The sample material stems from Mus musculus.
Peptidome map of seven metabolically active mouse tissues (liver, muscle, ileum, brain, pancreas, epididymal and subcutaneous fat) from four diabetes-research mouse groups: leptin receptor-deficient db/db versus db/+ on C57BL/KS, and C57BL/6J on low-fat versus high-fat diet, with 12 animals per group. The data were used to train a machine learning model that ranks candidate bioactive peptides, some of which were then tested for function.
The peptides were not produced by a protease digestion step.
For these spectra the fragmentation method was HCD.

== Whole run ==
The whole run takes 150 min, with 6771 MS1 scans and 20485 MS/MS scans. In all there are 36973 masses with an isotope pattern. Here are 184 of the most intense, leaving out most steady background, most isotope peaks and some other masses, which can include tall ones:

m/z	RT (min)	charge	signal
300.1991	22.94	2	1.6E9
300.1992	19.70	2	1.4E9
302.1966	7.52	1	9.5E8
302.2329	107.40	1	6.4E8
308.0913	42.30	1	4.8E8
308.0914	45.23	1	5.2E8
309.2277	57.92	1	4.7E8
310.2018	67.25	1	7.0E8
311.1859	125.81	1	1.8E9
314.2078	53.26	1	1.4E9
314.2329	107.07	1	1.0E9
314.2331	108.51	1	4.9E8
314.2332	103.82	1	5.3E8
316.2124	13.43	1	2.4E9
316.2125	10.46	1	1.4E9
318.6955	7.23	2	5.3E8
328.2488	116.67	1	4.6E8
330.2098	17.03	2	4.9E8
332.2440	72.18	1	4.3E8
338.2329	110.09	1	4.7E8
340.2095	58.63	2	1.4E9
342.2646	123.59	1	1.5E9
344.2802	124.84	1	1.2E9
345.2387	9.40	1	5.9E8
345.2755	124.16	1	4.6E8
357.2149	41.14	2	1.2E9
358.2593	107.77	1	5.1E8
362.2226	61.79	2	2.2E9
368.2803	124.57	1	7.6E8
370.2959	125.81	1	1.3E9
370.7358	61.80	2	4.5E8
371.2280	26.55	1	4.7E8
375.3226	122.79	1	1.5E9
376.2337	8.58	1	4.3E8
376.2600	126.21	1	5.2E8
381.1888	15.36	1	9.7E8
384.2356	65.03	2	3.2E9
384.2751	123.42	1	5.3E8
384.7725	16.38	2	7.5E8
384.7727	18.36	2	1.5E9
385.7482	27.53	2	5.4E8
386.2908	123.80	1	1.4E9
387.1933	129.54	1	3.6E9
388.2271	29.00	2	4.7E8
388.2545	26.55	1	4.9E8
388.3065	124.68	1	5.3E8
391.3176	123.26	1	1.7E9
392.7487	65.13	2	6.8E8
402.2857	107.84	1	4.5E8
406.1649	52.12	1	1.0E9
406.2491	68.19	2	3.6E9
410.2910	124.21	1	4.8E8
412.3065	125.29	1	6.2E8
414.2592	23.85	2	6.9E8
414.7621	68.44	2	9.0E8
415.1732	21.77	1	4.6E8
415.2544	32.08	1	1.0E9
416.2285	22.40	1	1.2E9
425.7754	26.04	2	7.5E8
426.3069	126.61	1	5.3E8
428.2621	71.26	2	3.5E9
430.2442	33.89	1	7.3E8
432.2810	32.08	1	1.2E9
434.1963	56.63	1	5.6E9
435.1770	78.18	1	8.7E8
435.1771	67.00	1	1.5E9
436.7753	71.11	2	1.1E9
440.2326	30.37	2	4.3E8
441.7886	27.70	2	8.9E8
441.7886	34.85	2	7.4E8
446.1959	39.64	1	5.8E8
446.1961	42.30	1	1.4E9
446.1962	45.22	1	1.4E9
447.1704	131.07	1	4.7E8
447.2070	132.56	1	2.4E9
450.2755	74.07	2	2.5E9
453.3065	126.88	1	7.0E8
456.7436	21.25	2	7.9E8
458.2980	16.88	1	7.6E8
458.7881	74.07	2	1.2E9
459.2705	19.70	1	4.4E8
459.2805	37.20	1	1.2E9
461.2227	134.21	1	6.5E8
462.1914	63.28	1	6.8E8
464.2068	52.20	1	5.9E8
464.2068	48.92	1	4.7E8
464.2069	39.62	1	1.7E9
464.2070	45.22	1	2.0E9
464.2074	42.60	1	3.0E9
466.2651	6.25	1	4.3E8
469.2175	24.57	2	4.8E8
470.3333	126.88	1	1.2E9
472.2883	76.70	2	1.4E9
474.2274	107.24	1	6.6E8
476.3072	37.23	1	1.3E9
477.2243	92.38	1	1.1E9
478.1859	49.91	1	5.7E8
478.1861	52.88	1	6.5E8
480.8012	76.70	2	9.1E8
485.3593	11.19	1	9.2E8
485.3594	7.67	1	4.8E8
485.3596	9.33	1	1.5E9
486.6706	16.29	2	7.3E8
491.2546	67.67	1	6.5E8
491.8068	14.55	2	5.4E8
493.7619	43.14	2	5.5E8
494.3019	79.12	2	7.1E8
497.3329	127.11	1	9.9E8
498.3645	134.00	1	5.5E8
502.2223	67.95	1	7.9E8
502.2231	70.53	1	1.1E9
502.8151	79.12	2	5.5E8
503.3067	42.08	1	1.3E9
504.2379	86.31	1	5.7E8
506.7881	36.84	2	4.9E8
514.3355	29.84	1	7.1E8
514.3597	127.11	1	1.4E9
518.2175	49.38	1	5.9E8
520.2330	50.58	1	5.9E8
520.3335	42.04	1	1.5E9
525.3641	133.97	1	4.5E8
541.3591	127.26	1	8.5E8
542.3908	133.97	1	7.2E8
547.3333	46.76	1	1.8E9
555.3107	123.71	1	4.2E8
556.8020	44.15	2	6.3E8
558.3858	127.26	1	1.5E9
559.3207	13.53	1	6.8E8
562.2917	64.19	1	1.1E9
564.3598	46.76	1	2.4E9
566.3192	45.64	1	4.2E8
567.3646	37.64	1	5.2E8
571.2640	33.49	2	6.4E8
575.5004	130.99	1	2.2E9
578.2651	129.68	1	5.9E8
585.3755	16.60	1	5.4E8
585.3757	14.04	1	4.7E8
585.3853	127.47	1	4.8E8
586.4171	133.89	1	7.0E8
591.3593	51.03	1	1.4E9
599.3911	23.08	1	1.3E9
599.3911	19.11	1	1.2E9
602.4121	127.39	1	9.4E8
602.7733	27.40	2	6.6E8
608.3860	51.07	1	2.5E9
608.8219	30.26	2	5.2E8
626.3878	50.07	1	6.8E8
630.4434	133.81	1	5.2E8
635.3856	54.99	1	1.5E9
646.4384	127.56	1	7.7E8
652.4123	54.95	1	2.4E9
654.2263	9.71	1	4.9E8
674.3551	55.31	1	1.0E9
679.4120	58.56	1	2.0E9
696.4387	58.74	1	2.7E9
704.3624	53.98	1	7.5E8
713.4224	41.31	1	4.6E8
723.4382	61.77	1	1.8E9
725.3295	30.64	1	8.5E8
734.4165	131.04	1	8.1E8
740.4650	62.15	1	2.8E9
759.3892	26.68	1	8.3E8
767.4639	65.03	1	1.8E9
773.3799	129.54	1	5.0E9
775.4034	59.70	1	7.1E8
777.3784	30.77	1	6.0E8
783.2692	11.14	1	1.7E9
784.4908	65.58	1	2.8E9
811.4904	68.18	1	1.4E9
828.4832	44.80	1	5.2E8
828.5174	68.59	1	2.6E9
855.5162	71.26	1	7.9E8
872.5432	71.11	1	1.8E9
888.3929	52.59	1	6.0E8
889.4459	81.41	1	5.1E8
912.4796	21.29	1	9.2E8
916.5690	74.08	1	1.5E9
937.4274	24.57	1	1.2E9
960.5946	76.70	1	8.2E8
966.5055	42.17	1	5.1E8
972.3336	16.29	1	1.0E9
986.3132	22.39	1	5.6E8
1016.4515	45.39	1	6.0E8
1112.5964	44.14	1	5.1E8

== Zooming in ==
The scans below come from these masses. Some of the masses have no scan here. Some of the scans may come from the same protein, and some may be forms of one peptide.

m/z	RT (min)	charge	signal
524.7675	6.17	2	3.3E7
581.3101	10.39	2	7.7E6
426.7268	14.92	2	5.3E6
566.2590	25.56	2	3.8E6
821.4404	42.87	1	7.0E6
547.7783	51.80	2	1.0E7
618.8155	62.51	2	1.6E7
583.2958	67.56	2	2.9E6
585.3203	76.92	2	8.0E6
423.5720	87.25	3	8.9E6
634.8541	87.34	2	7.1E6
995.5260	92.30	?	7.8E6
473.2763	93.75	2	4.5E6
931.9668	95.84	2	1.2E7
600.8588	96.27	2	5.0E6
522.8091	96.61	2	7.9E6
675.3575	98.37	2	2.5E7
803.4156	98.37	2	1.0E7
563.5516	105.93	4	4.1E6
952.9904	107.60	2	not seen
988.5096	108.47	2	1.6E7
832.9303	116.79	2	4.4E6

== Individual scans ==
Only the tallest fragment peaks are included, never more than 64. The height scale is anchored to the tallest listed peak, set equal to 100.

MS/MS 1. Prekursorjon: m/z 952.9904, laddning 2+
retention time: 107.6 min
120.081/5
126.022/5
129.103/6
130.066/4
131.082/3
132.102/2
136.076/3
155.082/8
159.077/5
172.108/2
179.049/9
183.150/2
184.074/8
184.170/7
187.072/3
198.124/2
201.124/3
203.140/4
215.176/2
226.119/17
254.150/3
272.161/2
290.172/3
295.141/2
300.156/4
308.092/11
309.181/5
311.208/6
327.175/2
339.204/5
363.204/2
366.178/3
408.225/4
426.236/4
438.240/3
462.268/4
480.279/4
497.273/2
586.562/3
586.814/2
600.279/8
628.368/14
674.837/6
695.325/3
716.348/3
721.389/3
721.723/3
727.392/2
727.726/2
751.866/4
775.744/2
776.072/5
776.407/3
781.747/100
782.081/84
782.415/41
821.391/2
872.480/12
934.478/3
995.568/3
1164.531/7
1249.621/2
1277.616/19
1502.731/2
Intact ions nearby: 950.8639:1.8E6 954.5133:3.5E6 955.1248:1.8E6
Leading candidate: DALANAAGHLDDLPGALSAL
Assignment confidence: confident
Other possibilities: nothing close
Source protein: a variant or close relative of Hemoglobin subunit alpha (Hba, P01942)
Fragment ions:
1277.62	b13
628.37	y7
1164.53	b12
159.08	a2
300.16	b3
203.14	y2
751.87	b16^2
290.17	y3
934.48	b10
716.35	b15^2
187.07	b2
132.10	y1
1249.62	a13
272.16	a3
1502.73	b16
821.39	b9

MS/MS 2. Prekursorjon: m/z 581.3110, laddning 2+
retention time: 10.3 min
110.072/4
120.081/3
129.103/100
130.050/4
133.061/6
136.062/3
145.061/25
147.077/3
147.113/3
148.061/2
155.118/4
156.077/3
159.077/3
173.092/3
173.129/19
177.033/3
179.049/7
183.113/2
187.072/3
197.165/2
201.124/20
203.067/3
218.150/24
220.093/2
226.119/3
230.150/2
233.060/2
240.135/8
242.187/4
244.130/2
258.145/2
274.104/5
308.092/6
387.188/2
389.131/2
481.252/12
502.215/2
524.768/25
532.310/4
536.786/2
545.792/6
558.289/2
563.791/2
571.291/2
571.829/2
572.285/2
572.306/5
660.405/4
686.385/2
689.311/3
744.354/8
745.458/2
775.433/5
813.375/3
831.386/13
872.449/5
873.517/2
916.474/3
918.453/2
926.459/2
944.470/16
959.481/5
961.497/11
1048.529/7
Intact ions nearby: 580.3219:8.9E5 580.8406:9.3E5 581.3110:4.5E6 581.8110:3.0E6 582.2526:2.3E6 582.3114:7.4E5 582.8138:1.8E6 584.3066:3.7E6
Leading candidate: LSGEDKSNIKA
Assignment confidence: confident
Other possibilities: nothing close
Source protein: Hemoglobin subunit alpha (Hba, P01942) (or a close relative)
Fragment ions:
145.06	SG internal
524.77	y10^2
218.15	y2
201.12	b2
173.13	a2
944.47	b9
831.39	b8
481.25	y9^2
961.50	y9
240.14	b3-18
1048.53	y10
572.31	precursor-18^2
274.10	SGE internal
775.43	y7
532.31	y5
242.19	IK internal
660.41	y6
813.38	b8-18
187.07	GE internal
916.47	a9
159.08	GE-28 internal
926.46	b9-18
244.13	DK internal
387.19	b4
230.15	a3
536.79	b10^2
183.11	b2-18
502.22	b5
258.15	b3
389.13	SGED internal

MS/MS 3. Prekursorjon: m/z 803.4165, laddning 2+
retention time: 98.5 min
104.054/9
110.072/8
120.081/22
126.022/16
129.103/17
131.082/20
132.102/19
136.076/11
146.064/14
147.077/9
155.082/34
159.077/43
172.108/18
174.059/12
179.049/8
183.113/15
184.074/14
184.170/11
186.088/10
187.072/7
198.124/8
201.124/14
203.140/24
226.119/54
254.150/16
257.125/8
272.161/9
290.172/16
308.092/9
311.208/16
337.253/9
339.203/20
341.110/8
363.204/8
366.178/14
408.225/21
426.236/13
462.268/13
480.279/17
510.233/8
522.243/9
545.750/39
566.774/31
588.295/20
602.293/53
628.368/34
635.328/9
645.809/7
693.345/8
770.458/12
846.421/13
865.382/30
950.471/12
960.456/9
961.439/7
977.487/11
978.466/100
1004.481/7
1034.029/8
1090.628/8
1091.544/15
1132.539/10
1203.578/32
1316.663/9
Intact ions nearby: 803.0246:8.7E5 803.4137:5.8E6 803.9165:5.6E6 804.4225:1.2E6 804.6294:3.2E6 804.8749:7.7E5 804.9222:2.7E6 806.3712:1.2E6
Compared with scan 1, this peptide measures about 299.15 Da lighter. Shared peaks include scan 1's y1, y2, y3 and y7. Shifted by that mass, divided by the ion's charge: that scan's b9 to 522.24 (b6 here), b10 to 635.33 (b7 here), b12 to 865.38 (b9 here), b13 to 978.47 (b10 here), b15^2 to 566.77 (b12^2 here).
Leading candidate: ANAAGHLDDLPGALSAL
Assignment confidence: confident
Other possibilities: nothing close
Source protein: a variant or close relative of Hemoglobin subunit alpha (Hba, P01942)
Fragment ions:
978.47	b10
226.12	PGA internal
602.29	b13^2
628.37	y7
1203.58	b13
566.77	b12^2
865.38	b9
203.14	y2
339.20	LPGA internal
132.10	y1
290.17	y3
366.18	HLD internal
426.24	PGALS internal
950.47	a10
1132.54	b12
186.09	b2
635.33	b7
522.24	b6
960.46	b10-18
272.16	y3-18
1316.66	b14
257.13	b3
693.35	b15-18^2
110.07	H immonium
961.44	b10-17

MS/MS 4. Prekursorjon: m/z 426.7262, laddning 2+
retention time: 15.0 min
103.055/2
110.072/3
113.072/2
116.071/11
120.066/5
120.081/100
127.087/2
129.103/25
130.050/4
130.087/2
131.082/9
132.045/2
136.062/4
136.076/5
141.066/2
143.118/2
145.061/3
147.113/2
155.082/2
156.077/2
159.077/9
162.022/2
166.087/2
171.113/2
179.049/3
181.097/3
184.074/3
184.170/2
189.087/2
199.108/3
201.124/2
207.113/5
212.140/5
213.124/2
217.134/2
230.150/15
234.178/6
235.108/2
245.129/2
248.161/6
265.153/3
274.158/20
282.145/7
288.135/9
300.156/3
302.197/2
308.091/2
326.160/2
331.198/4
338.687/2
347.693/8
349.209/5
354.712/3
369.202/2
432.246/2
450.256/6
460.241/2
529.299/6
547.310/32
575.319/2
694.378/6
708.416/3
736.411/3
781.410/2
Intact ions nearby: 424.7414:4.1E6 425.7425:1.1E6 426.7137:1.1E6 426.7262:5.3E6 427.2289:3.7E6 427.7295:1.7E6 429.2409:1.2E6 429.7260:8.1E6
Leading candidate: ASFPTTKT
Assignment confidence: confident
Other possibilities: nothing close
Source protein: Hemoglobin subunit alpha (Hba, P01942) (or a close relative)
Fragment ions:
120.08	F immonium
547.31	y5
274.16	y5^2
230.15	y2-18
159.08	b2
288.14	b3-18
131.08	a2
347.69	y6^2
282.15	PTT-18 internal
248.16	y2
694.38	y6
529.30	y5-18
450.26	y4
349.21	y3
207.11	SF-28 internal
120.07	y1
331.20	y3-18
300.16	PTT internal
181.10	PT-18 internal
265.15	y5-18^2
199.11	PT internal
245.13	FP internal
217.13	FP-28 internal
338.69	y6-18^2
432.25	y4-18
171.11	PT-28 internal
141.07	b2-18
781.41	y7
235.11	SF internal

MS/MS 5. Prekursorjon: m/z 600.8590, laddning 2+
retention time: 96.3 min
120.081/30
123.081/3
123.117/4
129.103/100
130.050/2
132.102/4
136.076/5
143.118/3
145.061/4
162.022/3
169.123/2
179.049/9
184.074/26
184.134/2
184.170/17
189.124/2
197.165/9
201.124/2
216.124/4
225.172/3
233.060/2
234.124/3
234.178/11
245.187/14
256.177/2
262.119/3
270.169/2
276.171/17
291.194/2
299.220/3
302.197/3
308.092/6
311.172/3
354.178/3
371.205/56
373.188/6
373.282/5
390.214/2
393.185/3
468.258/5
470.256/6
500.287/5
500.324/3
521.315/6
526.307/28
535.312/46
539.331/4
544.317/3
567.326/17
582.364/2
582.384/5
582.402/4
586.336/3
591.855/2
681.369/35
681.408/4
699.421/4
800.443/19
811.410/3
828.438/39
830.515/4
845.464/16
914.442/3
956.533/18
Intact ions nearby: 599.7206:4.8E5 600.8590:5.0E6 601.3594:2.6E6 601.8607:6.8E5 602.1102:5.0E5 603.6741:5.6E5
Leading candidate: RVDPVNFKLL
Assignment confidence: confident
Other possibilities: nothing close
Source protein: Hemoglobin subunit alpha (Hba, P01942) (or a close relative)
Fragment ions:
371.21	b3
535.31	b9^2
828.44	b7
681.37	b6
120.08	F immonium
526.31	b9-18^2
800.44	a7
956.53	b8
276.17	FK internal
567.33	b5
245.19	y2
470.26	b8-17^2
468.26	b4
373.28	y3
132.10	y1
699.42	PVNFKL internal
539.33	a5
830.52	y7
234.12	NF-28 internal
262.12	NF internal
311.17	PVN internal
586.34	PVNFK internal
811.41	b7-17
354.18	b3-17
390.21	NFK internal
256.18	b2
591.86	precursor-18^2

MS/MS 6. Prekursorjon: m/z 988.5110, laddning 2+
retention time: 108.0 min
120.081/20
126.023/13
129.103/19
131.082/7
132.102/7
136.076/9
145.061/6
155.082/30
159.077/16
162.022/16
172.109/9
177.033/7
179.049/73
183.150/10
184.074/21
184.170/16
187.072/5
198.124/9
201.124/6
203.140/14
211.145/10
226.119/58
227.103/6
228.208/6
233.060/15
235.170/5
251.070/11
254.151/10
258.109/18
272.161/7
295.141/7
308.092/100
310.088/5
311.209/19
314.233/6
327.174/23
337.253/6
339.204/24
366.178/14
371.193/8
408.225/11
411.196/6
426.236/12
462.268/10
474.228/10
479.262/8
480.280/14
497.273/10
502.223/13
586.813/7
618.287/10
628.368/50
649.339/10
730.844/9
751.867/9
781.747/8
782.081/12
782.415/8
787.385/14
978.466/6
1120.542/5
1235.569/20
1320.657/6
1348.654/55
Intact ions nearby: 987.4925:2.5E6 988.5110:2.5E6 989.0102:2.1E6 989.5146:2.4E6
Compared with scan 1, the neutral mass is about 71.04 Da heavier. Shared peaks include that scan's y1, y2 and y7. Moved by the same mass, divided by the ion's charge: scan 1's b2 to 258.11 (b3 here), b3 to 371.19 (b4 here), b12 to 1235.57 (b13 here), b13 to 1348.65 (b14 here), b15^2 to 751.87 (b16^2 here).
Leading candidate: ADALANAAGHLDDLPGALSAL
Assignment confidence: confident
Other possibilities: nothing close
Source protein: a variant or close relative of Hemoglobin subunit alpha (Hba, P01942)
Fragment ions:
226.12	PGA internal
1348.65	b14
628.37	y7
339.20	LPGA internal
1235.57	b13
258.11	b3
159.08	a2
366.18	HLD internal
787.39	b17^2
203.14	y2
426.24	PGALS internal
497.27	PGALSA internal
618.29	b13^2
751.87	b16^2
371.19	b4
272.16	y3-18
132.10	y1
1320.66	a14
187.07	b2
1120.54	b12

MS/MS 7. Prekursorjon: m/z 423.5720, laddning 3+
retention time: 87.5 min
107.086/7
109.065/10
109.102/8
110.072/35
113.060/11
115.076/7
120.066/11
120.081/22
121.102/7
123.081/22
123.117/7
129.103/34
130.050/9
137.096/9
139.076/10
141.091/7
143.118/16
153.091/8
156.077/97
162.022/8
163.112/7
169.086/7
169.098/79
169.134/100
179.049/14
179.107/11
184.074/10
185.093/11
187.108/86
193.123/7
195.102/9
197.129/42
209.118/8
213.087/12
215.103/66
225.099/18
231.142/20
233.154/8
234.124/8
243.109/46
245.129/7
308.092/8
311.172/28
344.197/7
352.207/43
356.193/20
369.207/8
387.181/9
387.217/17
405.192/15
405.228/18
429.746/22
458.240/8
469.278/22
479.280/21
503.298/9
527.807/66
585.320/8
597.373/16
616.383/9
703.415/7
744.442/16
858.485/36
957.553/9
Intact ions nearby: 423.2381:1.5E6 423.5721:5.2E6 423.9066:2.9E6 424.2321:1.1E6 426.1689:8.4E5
Leading candidate: VDPVNFKLLSH
Assignment confidence: confident
Other possibilities: nothing close
Source protein: Hemoglobin subunit alpha (Hba, P01942) (or a close relative)
Fragment ions:
169.13	PV-28 internal
156.08	y1
187.11	a2
215.10	b2
527.81	y9^2
243.11	y2
352.21	y9^3
197.13	PV internal
858.49	y7
110.07	H immonium
311.17	PVN internal
120.08	F immonium
429.75	y7^2
469.28	y4
479.28	y8^2
356.19	y3
225.10	y2-18
597.37	y5
744.44	y6
213.09	DP internal
185.09	DP-28 internal
503.30	NFKL internal
957.55	y8
458.24	PVNF internal
585.32	y10^2

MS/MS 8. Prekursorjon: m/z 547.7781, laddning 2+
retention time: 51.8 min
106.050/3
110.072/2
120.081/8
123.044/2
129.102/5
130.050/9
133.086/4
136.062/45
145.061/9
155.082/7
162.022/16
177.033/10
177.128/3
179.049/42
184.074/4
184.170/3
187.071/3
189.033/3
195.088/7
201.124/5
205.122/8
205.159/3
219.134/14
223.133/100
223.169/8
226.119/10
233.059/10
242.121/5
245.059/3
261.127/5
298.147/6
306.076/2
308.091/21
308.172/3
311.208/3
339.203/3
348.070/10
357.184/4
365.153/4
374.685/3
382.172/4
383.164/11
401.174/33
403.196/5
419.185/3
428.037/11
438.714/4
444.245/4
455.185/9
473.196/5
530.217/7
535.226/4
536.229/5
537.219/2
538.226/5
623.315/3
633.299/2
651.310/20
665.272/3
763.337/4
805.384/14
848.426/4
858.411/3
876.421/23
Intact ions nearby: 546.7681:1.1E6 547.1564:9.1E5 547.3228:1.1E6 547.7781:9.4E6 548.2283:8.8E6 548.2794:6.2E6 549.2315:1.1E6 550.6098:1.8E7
Leading candidate: GHLDDLPGALS
Assignment confidence: confident
Other possibilities: nothing close
Source protein: Hemoglobin subunit alpha (Hba, P01942) (or a close relative)
Fragment ions:
876.42	b9
651.31	b6
805.38	b8
219.13	y2
195.09	b2
403.20	b8^2
538.23	b5
201.12	y2-18
444.25	y5
848.43	a9
438.71	b9^2
623.32	a6
858.41	b9-18
308.17	b3
374.69	b7^2
106.05	y1
110.07	H immonium
633.30	b6-18

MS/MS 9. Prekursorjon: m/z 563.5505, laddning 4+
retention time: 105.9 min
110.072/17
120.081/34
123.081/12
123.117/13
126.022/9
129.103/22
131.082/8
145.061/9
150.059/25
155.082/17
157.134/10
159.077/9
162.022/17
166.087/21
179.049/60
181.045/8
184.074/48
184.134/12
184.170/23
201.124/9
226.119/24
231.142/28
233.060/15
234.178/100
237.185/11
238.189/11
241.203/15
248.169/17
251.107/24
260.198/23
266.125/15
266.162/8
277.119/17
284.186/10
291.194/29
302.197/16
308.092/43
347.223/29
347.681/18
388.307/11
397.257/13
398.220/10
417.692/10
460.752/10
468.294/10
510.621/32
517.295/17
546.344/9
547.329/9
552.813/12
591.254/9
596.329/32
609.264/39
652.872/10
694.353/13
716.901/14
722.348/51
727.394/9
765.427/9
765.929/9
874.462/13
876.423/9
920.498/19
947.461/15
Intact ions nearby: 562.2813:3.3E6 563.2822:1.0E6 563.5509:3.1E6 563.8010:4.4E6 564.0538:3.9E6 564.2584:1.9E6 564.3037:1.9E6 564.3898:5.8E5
Leading candidate: AGHLDDLPGALSALSDLHAHKL
Assignment confidence: confident
Other possibilities: nothing close
Source protein: Hemoglobin subunit alpha (Hba, P01942) (or a close relative)
Fragment ions:
722.35	b7
609.26	b6
510.62	y15^3
596.33	y11^2
226.12	PGA internal
260.20	y2
920.50	y8
517.30	y9^2
110.07	H immonium
947.46	b10
266.13	b3
716.90	y14^2
397.26	y3
694.35	a7
552.81	y10^2
460.75	y8^2
468.29	y4
652.87	y12^2
876.42	b9
765.93	y15^2 M+1
591.25	b6-18
727.39	y21^3
765.43	y15^2

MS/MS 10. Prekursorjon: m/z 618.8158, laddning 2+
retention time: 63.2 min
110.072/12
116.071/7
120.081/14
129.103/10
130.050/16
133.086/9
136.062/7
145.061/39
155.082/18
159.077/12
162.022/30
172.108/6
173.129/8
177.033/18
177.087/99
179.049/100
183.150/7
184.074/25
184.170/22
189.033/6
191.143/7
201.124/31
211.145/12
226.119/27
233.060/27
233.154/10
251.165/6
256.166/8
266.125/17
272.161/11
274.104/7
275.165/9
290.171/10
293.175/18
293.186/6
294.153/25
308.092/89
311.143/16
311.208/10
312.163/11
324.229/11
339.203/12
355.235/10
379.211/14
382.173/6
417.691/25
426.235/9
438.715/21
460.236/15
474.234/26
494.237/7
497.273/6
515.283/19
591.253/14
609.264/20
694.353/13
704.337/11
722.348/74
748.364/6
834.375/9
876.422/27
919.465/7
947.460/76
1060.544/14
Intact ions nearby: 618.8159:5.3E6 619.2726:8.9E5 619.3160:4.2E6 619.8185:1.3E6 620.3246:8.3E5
Compared with scan 3, this peptide measures about 369.20 Da lighter. Moved by the same mass: scan 3's b7 to 266.13 (b3 here), b10 to 609.26 (b6 here), b14 to 947.46 (b10 here).
Leading candidate: AGHLDDLPGALSA
Assignment confidence: confident
Other possibilities: nothing close
Source protein: Hemoglobin subunit alpha (Hba, P01942) (or a close relative)
Fragment ions:
177.09	y2
947.46	b10
722.35	b7
876.42	b9
226.12	PGA internal
474.23	b10^2
438.72	b9^2
609.26	b6
515.28	y6
266.13	b3
379.21	b4
591.25	b6-18
1060.54	b11
694.35	a7
110.07	H immonium
339.20	LPGA internal
159.08	y2-18
272.16	y3-18
704.34	b7-18
290.17	y3
426.24	PGALS internal
919.47	a10
494.24	b5
497.27	y6-18

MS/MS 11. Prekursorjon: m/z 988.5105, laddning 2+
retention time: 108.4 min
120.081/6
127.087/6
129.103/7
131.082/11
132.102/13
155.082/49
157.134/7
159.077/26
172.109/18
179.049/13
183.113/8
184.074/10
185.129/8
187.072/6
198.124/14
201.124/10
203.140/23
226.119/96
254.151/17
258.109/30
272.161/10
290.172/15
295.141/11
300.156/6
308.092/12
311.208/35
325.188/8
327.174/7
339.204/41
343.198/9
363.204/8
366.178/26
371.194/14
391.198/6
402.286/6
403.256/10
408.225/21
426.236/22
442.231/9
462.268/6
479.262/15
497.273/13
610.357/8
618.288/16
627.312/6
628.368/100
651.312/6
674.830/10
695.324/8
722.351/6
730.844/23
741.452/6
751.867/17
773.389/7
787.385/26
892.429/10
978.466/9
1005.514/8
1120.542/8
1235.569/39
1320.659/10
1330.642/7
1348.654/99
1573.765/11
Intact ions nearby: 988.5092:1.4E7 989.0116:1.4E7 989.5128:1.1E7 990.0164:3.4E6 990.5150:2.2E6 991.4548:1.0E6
The same precursor as scan 6 and at about the same time. Shared peaks include that scan's b13, b13^2, b14, b16^2, b17^2, y1, y2 and y7.
Leading candidate: ADALANAAGHLDDLPGALSAL
Assignment confidence: confident
Other possibilities: nothing close
Source protein: a variant or close relative of Hemoglobin subunit alpha (Hba, P01942)
Fragment ions:
628.37	y7
1348.65	b14
226.12	PGA internal
155.08	PG internal
339.20	LPGA internal
1235.57	b13
258.11	b3
787.39	b17^2
366.18	HLD internal
159.08	a2
203.14	y2
426.24	PGALS internal
751.87	b16^2
618.29	b13^2
290.17	y3
371.19	b4
132.10	y1
497.27	PGALSA internal
1573.77	b17
201.12	LS internal
892.43	b10
272.16	y3-18
674.83	b14^2
403.26	y4
1320.66	a14
343.20	a4
442.23	b5
1005.51	b11
1120.54	b12
185.13	y2-18
183.11	LS-18 internal
610.36	y7-18
1330.64	b14-18
627.31	b7
187.07	b2
741.45	y8
127.09	PG-28 internal
300.16	DAL internal

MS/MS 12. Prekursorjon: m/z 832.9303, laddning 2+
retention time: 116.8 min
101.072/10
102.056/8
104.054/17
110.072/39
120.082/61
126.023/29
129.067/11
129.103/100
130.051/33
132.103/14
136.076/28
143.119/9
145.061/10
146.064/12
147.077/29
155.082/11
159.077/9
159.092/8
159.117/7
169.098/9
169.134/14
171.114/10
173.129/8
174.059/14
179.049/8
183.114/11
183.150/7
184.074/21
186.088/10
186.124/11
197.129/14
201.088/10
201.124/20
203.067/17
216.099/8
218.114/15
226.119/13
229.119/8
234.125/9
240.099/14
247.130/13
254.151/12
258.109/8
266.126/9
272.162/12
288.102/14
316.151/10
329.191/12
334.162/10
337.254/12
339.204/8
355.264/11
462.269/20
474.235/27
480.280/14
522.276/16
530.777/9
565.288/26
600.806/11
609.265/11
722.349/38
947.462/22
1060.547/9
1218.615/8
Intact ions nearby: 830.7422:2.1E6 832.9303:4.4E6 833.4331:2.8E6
Relative to scan 10, the neutral mass is about 428.23 Da heavier. Recurring here: that scan's b3, b6, b7, b10, b10^2 and b11.
Leading candidate: AGHLDDLPGALSALSDL
Assignment confidence: confident
Other possibilities: nothing close
Source protein: Hemoglobin subunit alpha (Hba, P01942) (or a close relative)
Fragment ions:
110.07	H immonium
722.35	b7
474.24	b10^2
565.29	b12-18^2
947.46	b10
132.10	y1
247.13	y2
226.12	PGA internal
272.16	ALS internal
254.15	ALS-18 internal
129.07	b2
600.81	b13-18^2
609.27	b6
101.07	a2
316.15	y3-18
334.16	y3
266.13	b3
1060.55	b11
530.78	b11^2
1218.62	b13
339.20	LPGA internal
229.12	y2-18

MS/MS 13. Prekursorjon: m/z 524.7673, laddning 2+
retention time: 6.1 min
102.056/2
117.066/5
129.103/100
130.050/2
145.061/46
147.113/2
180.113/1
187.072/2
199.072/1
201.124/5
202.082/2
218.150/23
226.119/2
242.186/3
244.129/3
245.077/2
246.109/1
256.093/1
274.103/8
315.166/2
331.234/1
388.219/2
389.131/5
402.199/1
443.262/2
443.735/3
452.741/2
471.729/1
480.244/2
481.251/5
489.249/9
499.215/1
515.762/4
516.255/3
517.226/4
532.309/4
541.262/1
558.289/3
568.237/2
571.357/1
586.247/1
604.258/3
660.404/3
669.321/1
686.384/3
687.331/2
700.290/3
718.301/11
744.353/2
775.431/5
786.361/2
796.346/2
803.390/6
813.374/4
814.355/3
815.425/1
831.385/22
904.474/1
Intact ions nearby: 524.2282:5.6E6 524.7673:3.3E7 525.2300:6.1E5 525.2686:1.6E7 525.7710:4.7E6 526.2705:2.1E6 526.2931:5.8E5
Relative to scan 2, this peptide measures about 113.09 Da lighter. The peaks in common include scan 2's y2, y5, y6, y7 and y9^2. Shifted by that mass: that scan's b3 to 145.06 (b2 here), b4 to 274.10 (b3 here), b5 to 389.13 (b4 here), b8 to 718.30 (b7 here), b9 to 831.39 (b8 here).
Leading candidate: SGEDKSNIKA
Assignment confidence: confident
Other possibilities: nothing close
Source protein: Hemoglobin subunit alpha (Hba, P01942) (or a close relative)
Fragment ions:
145.06	b2
218.15	y2
831.39	b8
718.30	b7
274.10	b3
803.39	a8
117.07	a2
389.13	b4
775.43	y7
481.25	y9^2
201.12	y2-17
813.37	b8-18
532.31	y5
517.23	b5
515.76	precursor-18^2
814.36	b8-17
244.13	DK internal
660.40	y6
700.29	b7-18
443.74	y8-18^2
516.26	precursor-17^2
242.19	IK internal
604.26	b6
187.07	GE internal
443.26	KSNI internal
202.08	SN internal
315.17	SNI internal
388.22	y7^2
102.06	E immonium
480.24	b9^2
452.74	y8^2
245.08	ED internal
331.23	y3
499.22	b5-18
904.47	y8
471.73	b9-17^2
256.09	b3-18
246.11	a3
586.25	b6-18

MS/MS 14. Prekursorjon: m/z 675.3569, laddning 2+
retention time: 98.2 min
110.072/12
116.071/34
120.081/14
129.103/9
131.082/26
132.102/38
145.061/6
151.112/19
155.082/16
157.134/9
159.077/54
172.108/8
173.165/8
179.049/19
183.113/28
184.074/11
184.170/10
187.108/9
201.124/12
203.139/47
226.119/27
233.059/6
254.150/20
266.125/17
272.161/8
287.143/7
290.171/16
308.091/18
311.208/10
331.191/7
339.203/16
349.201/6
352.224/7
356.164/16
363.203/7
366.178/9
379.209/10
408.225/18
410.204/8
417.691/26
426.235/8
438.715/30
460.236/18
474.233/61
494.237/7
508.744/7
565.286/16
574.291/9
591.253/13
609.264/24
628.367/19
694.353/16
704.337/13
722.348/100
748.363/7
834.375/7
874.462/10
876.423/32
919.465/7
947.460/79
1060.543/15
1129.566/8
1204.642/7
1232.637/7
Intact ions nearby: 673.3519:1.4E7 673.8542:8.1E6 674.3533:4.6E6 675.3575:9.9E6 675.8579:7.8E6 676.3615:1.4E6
Against scan 10, this peptide measures about 113.08 Da heavier. Recurring here: scan 10's b5, b6, b7, b9, b9^2, b10, b10^2 and b11. Shifted by that mass: scan 10's y2 to 290.17 (y3 here), y6 to 628.37 (y7 here).
Leading candidate: AGHLDDLPGALSAL
Assignment confidence: confident
Other possibilities: nothing close
Source protein: Hemoglobin subunit alpha (Hba, P01942) (or a close relative)
Fragment ions:
722.35	b7
947.46	b10
474.23	b10^2
159.08	SA internal
203.14	y2
132.10	y1
876.42	b9
438.72	b9^2
183.11	LS-18 internal
226.12	PGA internal
131.08	SA-28 internal
609.26	b6
628.37	y7
266.13	b3
694.35	a7
565.29	b12-18^2
339.20	LPGA internal
290.17	y3
155.08	PG internal
1060.54	b11
591.25	b6-18
704.34	b7-18
201.12	LS internal
110.07	H immonium
379.21	b4
574.29	b12^2
366.18	HLD internal
272.16	y3-18
426.24	PGALS internal
410.20	b8^2
1129.57	b12-18
494.24	b5
919.47	a10

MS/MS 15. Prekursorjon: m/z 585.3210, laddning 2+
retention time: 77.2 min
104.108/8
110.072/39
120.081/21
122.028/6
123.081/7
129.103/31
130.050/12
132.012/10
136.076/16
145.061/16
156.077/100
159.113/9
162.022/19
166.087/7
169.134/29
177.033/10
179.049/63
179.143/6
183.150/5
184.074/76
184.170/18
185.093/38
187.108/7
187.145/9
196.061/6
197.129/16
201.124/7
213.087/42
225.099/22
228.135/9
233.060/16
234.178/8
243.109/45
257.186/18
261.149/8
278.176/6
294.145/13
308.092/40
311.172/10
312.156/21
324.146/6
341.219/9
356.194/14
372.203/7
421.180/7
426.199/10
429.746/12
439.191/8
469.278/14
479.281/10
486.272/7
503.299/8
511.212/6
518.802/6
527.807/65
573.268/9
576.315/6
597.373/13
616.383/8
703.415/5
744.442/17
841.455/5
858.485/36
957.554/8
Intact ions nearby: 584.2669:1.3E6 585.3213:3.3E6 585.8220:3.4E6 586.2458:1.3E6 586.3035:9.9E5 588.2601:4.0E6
Relative to scan 7, the neutral mass is about 99.07 Da lighter. The peaks in common include that scan's y4, y5, y6, y7, y7^2, y8, y8^2 and y9^2.
Leading candidate: DPVNFKLLSH
Assignment confidence: confident
Other possibilities: nothing close
Source protein: Hemoglobin subunit alpha (Hba, P01942) (or a close relative)
Fragment ions:
156.08	y1
527.81	y9^2
243.11	y2
213.09	b2
110.07	H immonium
185.09	a2
858.49	y7
169.13	PV-28 internal
225.10	y2-18
120.08	F immonium
312.16	b3
744.44	y6
197.13	PV internal
469.28	y4
356.19	y3
294.15	b3-18
597.37	y5
429.75	y7^2
479.28	y8^2
426.20	b4
311.17	PVN internal
573.27	b5
957.55	y8
503.30	NFKL internal
201.12	LS internal
576.32	precursor-18^2
518.80	y9-18^2
841.46	y7-17

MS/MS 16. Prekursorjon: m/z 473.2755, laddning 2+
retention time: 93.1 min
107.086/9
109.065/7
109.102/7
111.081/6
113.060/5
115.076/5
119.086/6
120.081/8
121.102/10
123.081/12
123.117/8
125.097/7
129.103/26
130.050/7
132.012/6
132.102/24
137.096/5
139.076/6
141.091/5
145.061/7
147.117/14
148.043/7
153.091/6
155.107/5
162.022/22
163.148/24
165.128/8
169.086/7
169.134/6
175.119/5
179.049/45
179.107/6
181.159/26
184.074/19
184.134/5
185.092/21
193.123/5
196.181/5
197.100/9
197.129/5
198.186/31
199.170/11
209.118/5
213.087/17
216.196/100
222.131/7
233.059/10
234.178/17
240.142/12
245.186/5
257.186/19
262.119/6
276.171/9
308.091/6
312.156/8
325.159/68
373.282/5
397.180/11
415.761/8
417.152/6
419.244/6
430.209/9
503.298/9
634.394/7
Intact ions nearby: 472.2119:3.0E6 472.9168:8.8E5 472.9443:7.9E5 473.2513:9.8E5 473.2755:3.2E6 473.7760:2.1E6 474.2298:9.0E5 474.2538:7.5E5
Relative to scan 15, this peptide measures about 224.09 Da lighter. Recurring here: that scan's b2 and b3. Moved by the same mass, divided by the ion's charge: scan 15's y3 to 132.10 (y1 here), y4 to 245.19 (y2 here), y5 to 373.28 (y3 here), y7 to 634.39 (y5 here), y9^2 to 415.76 (y7^2 here).
Leading candidate: DPVNFKLL
Assignment confidence: fairly confident
Other possibilities: nothing close
Source protein: Hemoglobin subunit alpha (Hba, P01942) (or a close relative)
Fragment ions:
132.10	y1
185.09	a2
213.09	b2
415.76	y7^2
312.16	b3
120.08	F immonium
634.39	y5
373.28	y3
245.19	y2

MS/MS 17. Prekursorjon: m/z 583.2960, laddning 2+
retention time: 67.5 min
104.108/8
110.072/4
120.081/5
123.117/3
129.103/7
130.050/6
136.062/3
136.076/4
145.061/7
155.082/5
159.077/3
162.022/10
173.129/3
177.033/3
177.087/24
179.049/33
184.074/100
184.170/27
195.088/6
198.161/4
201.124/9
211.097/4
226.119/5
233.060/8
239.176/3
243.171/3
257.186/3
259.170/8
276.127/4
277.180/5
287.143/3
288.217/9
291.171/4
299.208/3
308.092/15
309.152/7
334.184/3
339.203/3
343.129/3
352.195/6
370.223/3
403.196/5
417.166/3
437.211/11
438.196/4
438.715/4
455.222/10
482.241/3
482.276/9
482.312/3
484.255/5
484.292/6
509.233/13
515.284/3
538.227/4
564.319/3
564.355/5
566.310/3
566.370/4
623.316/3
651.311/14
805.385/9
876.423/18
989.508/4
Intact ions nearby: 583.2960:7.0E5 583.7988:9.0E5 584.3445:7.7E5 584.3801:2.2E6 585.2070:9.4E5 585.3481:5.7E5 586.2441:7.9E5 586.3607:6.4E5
Compared with scan 8, the neutral mass is about 71.04 Da heavier. The peaks in common include scan 8's b2, b5, b6, b8, b8^2, b9 and b9^2. Shifted by that mass: that scan's y1 to 177.09 (y2 here), y5 to 515.28 (y6 here).
Leading candidate: GHLDDLPGALSA
Assignment confidence: confident
Other possibilities: nothing close
Source protein: Hemoglobin subunit alpha (Hba, P01942) (or a close relative)
Fragment ions:
177.09	y2
876.42	b9
651.31	b6
805.39	b8
195.09	b2
403.20	b8^2
438.72	b9^2
110.07	H immonium
989.51	b10
538.23	b5
515.28	y6
159.08	y2-18
623.32	a6

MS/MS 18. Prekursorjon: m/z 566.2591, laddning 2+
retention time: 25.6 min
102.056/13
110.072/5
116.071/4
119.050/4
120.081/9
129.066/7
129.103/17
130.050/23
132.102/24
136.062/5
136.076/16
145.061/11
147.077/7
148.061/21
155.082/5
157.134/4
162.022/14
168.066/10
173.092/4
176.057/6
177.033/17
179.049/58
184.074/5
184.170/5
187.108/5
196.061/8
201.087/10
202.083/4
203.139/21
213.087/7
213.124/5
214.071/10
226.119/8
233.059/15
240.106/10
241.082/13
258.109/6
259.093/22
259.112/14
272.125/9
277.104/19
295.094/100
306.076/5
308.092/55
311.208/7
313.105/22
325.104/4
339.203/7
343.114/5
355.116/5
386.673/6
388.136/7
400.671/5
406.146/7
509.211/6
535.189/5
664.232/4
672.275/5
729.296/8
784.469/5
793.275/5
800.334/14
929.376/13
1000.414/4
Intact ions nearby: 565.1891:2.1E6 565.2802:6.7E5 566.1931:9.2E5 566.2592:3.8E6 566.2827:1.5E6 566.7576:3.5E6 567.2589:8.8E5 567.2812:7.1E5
Leading candidate: GGHGAEYGAEAL
Assignment confidence: confident
Other possibilities: nothing close
Source protein: Hemoglobin subunit alpha (Hba, P01942) (or a close relative)
Fragment ions:
132.10	y1
203.14	y2
136.08	Y immonium
800.33	b9
102.06	E immonium
929.38	b10
729.30	b8
509.21	b6
672.28	b7
110.07	H immonium
400.67	b9^2
1000.41	b11

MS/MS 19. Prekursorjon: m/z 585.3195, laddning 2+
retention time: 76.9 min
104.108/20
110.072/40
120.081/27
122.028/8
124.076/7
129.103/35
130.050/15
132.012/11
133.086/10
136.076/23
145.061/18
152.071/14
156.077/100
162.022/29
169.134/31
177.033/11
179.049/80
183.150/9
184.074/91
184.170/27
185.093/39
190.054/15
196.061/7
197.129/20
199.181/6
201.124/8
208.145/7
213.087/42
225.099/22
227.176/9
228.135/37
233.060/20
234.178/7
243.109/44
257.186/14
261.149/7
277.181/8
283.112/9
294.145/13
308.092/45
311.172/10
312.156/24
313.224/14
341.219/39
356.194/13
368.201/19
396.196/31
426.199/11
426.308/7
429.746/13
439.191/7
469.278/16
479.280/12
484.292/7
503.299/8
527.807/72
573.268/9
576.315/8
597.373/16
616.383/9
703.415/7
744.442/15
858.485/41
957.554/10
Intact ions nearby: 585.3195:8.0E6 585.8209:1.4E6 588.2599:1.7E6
The same precursor as scan 15 and at about the same time. The peaks in common include scan 15's y4, y5, y6, y7, y7^2, y8, y8^2 and y9^2.
Leading candidate: DPVNFKLLSH
Assignment confidence: confident
Other possibilities: nothing close
Source protein: Hemoglobin subunit alpha (Hba, P01942) (or a close relative)
Fragment ions:
156.08	y1
527.81	y9^2
243.11	y2
213.09	b2
858.49	y7
110.07	H immonium
185.09	a2
169.13	PV-28 internal
120.08	F immonium
312.16	b3
225.10	y2-18
197.13	PV internal
469.28	y4
597.37	y5
744.44	y6
356.19	y3
429.75	y7^2
294.15	b3-18
479.28	y8^2
426.20	b4
957.55	y8
311.17	PVN internal
573.27	b5
227.18	LL internal
201.12	LS internal
503.30	NFKL internal
576.32	precursor-18^2
199.18	LL-28 internal

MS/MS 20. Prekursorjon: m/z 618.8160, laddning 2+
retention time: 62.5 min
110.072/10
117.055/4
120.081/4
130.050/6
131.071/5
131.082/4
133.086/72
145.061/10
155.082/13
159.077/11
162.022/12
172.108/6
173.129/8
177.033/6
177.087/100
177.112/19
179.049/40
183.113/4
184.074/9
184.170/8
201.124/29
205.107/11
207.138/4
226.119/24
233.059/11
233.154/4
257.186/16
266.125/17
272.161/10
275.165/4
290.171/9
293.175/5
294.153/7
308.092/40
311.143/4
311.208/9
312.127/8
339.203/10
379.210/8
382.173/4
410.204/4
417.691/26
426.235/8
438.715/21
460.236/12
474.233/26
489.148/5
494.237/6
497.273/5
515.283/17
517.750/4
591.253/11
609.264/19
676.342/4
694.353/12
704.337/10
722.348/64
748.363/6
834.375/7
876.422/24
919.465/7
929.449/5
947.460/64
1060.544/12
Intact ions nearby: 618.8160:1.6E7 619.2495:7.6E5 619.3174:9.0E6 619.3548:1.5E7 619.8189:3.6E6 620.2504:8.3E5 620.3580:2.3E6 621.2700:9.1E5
The same precursor as scan 10. The peaks in common include scan 10's b9, b9^2, b10, b10^2, b11, y2, y3 and y6.
Leading candidate: AGHLDDLPGALSA
Assignment confidence: confident
Other possibilities: nothing close
Source protein: Hemoglobin subunit alpha (Hba, P01942) (or a close relative)
Fragment ions:
177.09	y2
947.46	b10
722.35	b7
201.12	LS internal
474.23	b10^2
226.12	PGA internal
876.42	b9
438.72	b9^2
609.26	b6
515.28	y6
266.13	b3
155.08	PG internal
1060.54	b11
694.35	a7
159.08	y2-18
591.25	b6-18
272.16	y3-18
704.34	b7-18
110.07	H immonium
339.20	LPGA internal
290.17	y3
173.13	LS-28 internal
379.21	b4
426.24	PGALS internal
919.47	a10
494.24	b5
497.27	y6-18
929.45	b10-18
410.20	b8^2
183.11	LS-18 internal

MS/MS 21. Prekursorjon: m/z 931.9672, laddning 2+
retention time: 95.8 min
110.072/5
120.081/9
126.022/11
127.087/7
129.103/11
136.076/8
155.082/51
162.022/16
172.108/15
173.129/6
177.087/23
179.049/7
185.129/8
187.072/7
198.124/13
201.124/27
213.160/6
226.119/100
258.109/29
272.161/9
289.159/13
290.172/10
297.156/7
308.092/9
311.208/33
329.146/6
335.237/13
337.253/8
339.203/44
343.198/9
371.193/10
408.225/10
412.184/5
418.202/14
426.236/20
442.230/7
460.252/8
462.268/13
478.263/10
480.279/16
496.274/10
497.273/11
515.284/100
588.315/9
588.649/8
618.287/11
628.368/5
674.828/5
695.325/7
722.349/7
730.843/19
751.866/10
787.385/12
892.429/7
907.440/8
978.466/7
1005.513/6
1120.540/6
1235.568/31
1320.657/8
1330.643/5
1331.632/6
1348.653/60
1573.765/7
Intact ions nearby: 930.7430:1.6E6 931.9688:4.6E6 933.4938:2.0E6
Compared with scan 11, the neutral mass is about 113.09 Da lighter. The peaks in common include scan 11's b12, b13, b13^2, b14, b14^2, b16^2, b17 and b17^2. Moved by the same mass: that scan's y3 to 177.09 (y2 here), y4 to 290.17 (y3 here), y7 to 515.28 (y6 here), y8 to 628.37 (y7 here).
Leading candidate: ADALANAAGHLDDLPGALSA
Assignment confidence: confident
Other possibilities: nothing close
Source protein: a variant or close relative of Hemoglobin subunit alpha (Hba, P01942)
Fragment ions:
515.28	y6
226.12	PGA internal
1348.65	b14
339.20	LPGA internal
1235.57	b13
258.11	b3
177.09	y2
426.24	PGALS internal
787.39	b17^2
497.27	y6-18
618.29	b13^2
751.87	b16^2
290.17	y3
371.19	b4
272.16	y3-18
343.20	y4-18
1320.66	a14
892.43	b10
1573.77	b17
187.07	b2
442.23	b5
1005.51	b11
1331.63	b14-17
1120.54	b12
628.37	y7
674.83	b14^2
110.07	H immonium
1330.64	b14-18

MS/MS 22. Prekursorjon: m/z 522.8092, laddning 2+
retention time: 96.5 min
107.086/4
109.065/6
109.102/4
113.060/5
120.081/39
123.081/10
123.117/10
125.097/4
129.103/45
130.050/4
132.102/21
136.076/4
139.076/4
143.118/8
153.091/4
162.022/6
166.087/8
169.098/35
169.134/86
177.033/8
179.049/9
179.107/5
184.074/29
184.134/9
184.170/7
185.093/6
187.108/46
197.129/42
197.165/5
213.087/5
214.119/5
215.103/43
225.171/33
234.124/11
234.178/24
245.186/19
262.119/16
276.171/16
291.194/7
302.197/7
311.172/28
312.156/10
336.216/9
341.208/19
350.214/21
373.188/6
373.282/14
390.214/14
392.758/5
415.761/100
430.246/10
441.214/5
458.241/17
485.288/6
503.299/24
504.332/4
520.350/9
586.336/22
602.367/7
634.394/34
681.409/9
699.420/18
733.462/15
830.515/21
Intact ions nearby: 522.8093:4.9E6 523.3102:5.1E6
Relative to scan 16, this peptide measures about 99.07 Da heavier. The peaks in common include that scan's y1, y2, y3, y5 and y7^2. Moved by the same mass: that scan's b2 to 312.16 (b3 here).
Leading candidate: VDPVNFKLL
Assignment confidence: confident
Other possibilities: nothing close
Source protein: Hemoglobin subunit alpha (Hba, P01942) (or a close relative)
Fragment ions:
415.76	y7^2
187.11	a2
215.10	b2
120.08	F immonium
634.39	y5
311.17	PVN internal
503.30	NFKL internal
586.34	PVNFK internal
132.10	y1
830.52	y7
245.19	y2
699.42	PVNFKL internal
458.24	PVNF internal
733.46	y6
373.28	y3
390.21	NFK internal
312.16	b3
520.35	y4

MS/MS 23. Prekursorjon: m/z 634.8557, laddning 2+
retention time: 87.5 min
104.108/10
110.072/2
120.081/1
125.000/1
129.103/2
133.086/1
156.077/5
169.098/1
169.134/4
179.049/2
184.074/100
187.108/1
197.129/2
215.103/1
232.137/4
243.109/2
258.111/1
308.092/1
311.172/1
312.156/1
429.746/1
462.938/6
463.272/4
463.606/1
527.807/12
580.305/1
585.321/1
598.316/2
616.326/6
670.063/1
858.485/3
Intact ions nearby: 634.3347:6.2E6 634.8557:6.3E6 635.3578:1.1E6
The same neutral mass as scan 7, at another charge and at about the same time. Recurring here: scan 7's b2, y1, y2, y7, y7^2, y9^2 and y10^2.
Leading candidate: VDPVNFKLLSH
Assignment confidence: confident
Other possibilities: nothing close
Source protein: Hemoglobin subunit alpha (Hba, P01942) (or a close relative)
Fragment ions:
527.81	y9^2
156.08	y1
858.49	y7
243.11	y2
110.07	H immonium
215.10	b2
187.11	a2
120.08	F immonium
312.16	b3
429.75	y7^2
585.32	y10^2

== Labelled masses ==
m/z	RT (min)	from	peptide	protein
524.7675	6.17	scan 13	SGEDKSNIKA	Hba (or a close relative)
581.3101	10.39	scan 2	LSGEDKSNIKA	Hba (or a close relative)
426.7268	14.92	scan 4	ASFPTTKT	Hba (or a close relative)
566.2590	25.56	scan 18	GGHGAEYGAEAL	Hba (or a close relative)
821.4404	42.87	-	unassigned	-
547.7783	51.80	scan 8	GHLDDLPGALS	Hba (or a close relative)
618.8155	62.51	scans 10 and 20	AGHLDDLPGALSA	Hba (or a close relative)
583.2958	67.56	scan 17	GHLDDLPGALSA	Hba (or a close relative)
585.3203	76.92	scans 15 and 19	DPVNFKLLSH	Hba (or a close relative)
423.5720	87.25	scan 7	VDPVNFKLLSH	Hba (or a close relative)
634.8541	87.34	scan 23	VDPVNFKLLSH	Hba (or a close relative)
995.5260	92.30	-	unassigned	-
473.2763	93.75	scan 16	DPVNFKLL	Hba (or a close relative)
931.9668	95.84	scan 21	ADALANAAGHLDDLPGALSA	a variant or close relative of Hba
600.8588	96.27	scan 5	RVDPVNFKLL	Hba (or a close relative)
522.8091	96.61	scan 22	VDPVNFKLL	Hba (or a close relative)
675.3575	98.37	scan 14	AGHLDDLPGALSAL	Hba (or a close relative)
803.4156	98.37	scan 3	ANAAGHLDDLPGALSAL	a variant or close relative of Hba
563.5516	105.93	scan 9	AGHLDDLPGALSALSDLHAHKL	Hba (or a close relative)
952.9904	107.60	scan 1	DALANAAGHLDDLPGALSAL	a variant or close relative of Hba
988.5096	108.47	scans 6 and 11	ADALANAAGHLDDLPGALSAL	a variant or close relative of Hba
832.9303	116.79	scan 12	AGHLDDLPGALSALSDL	Hba (or a close relative)

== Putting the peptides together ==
- Scans 1, 2, 3, 4, 5, 6, 7, 8, 9, 10, 11, 12, 13, 14, 15, 16, 17, 18, 19, 20, 21, 22 and 23: 19 peptides of Hemoglobin subunit alpha (Hba, P01942) or of its close relatives.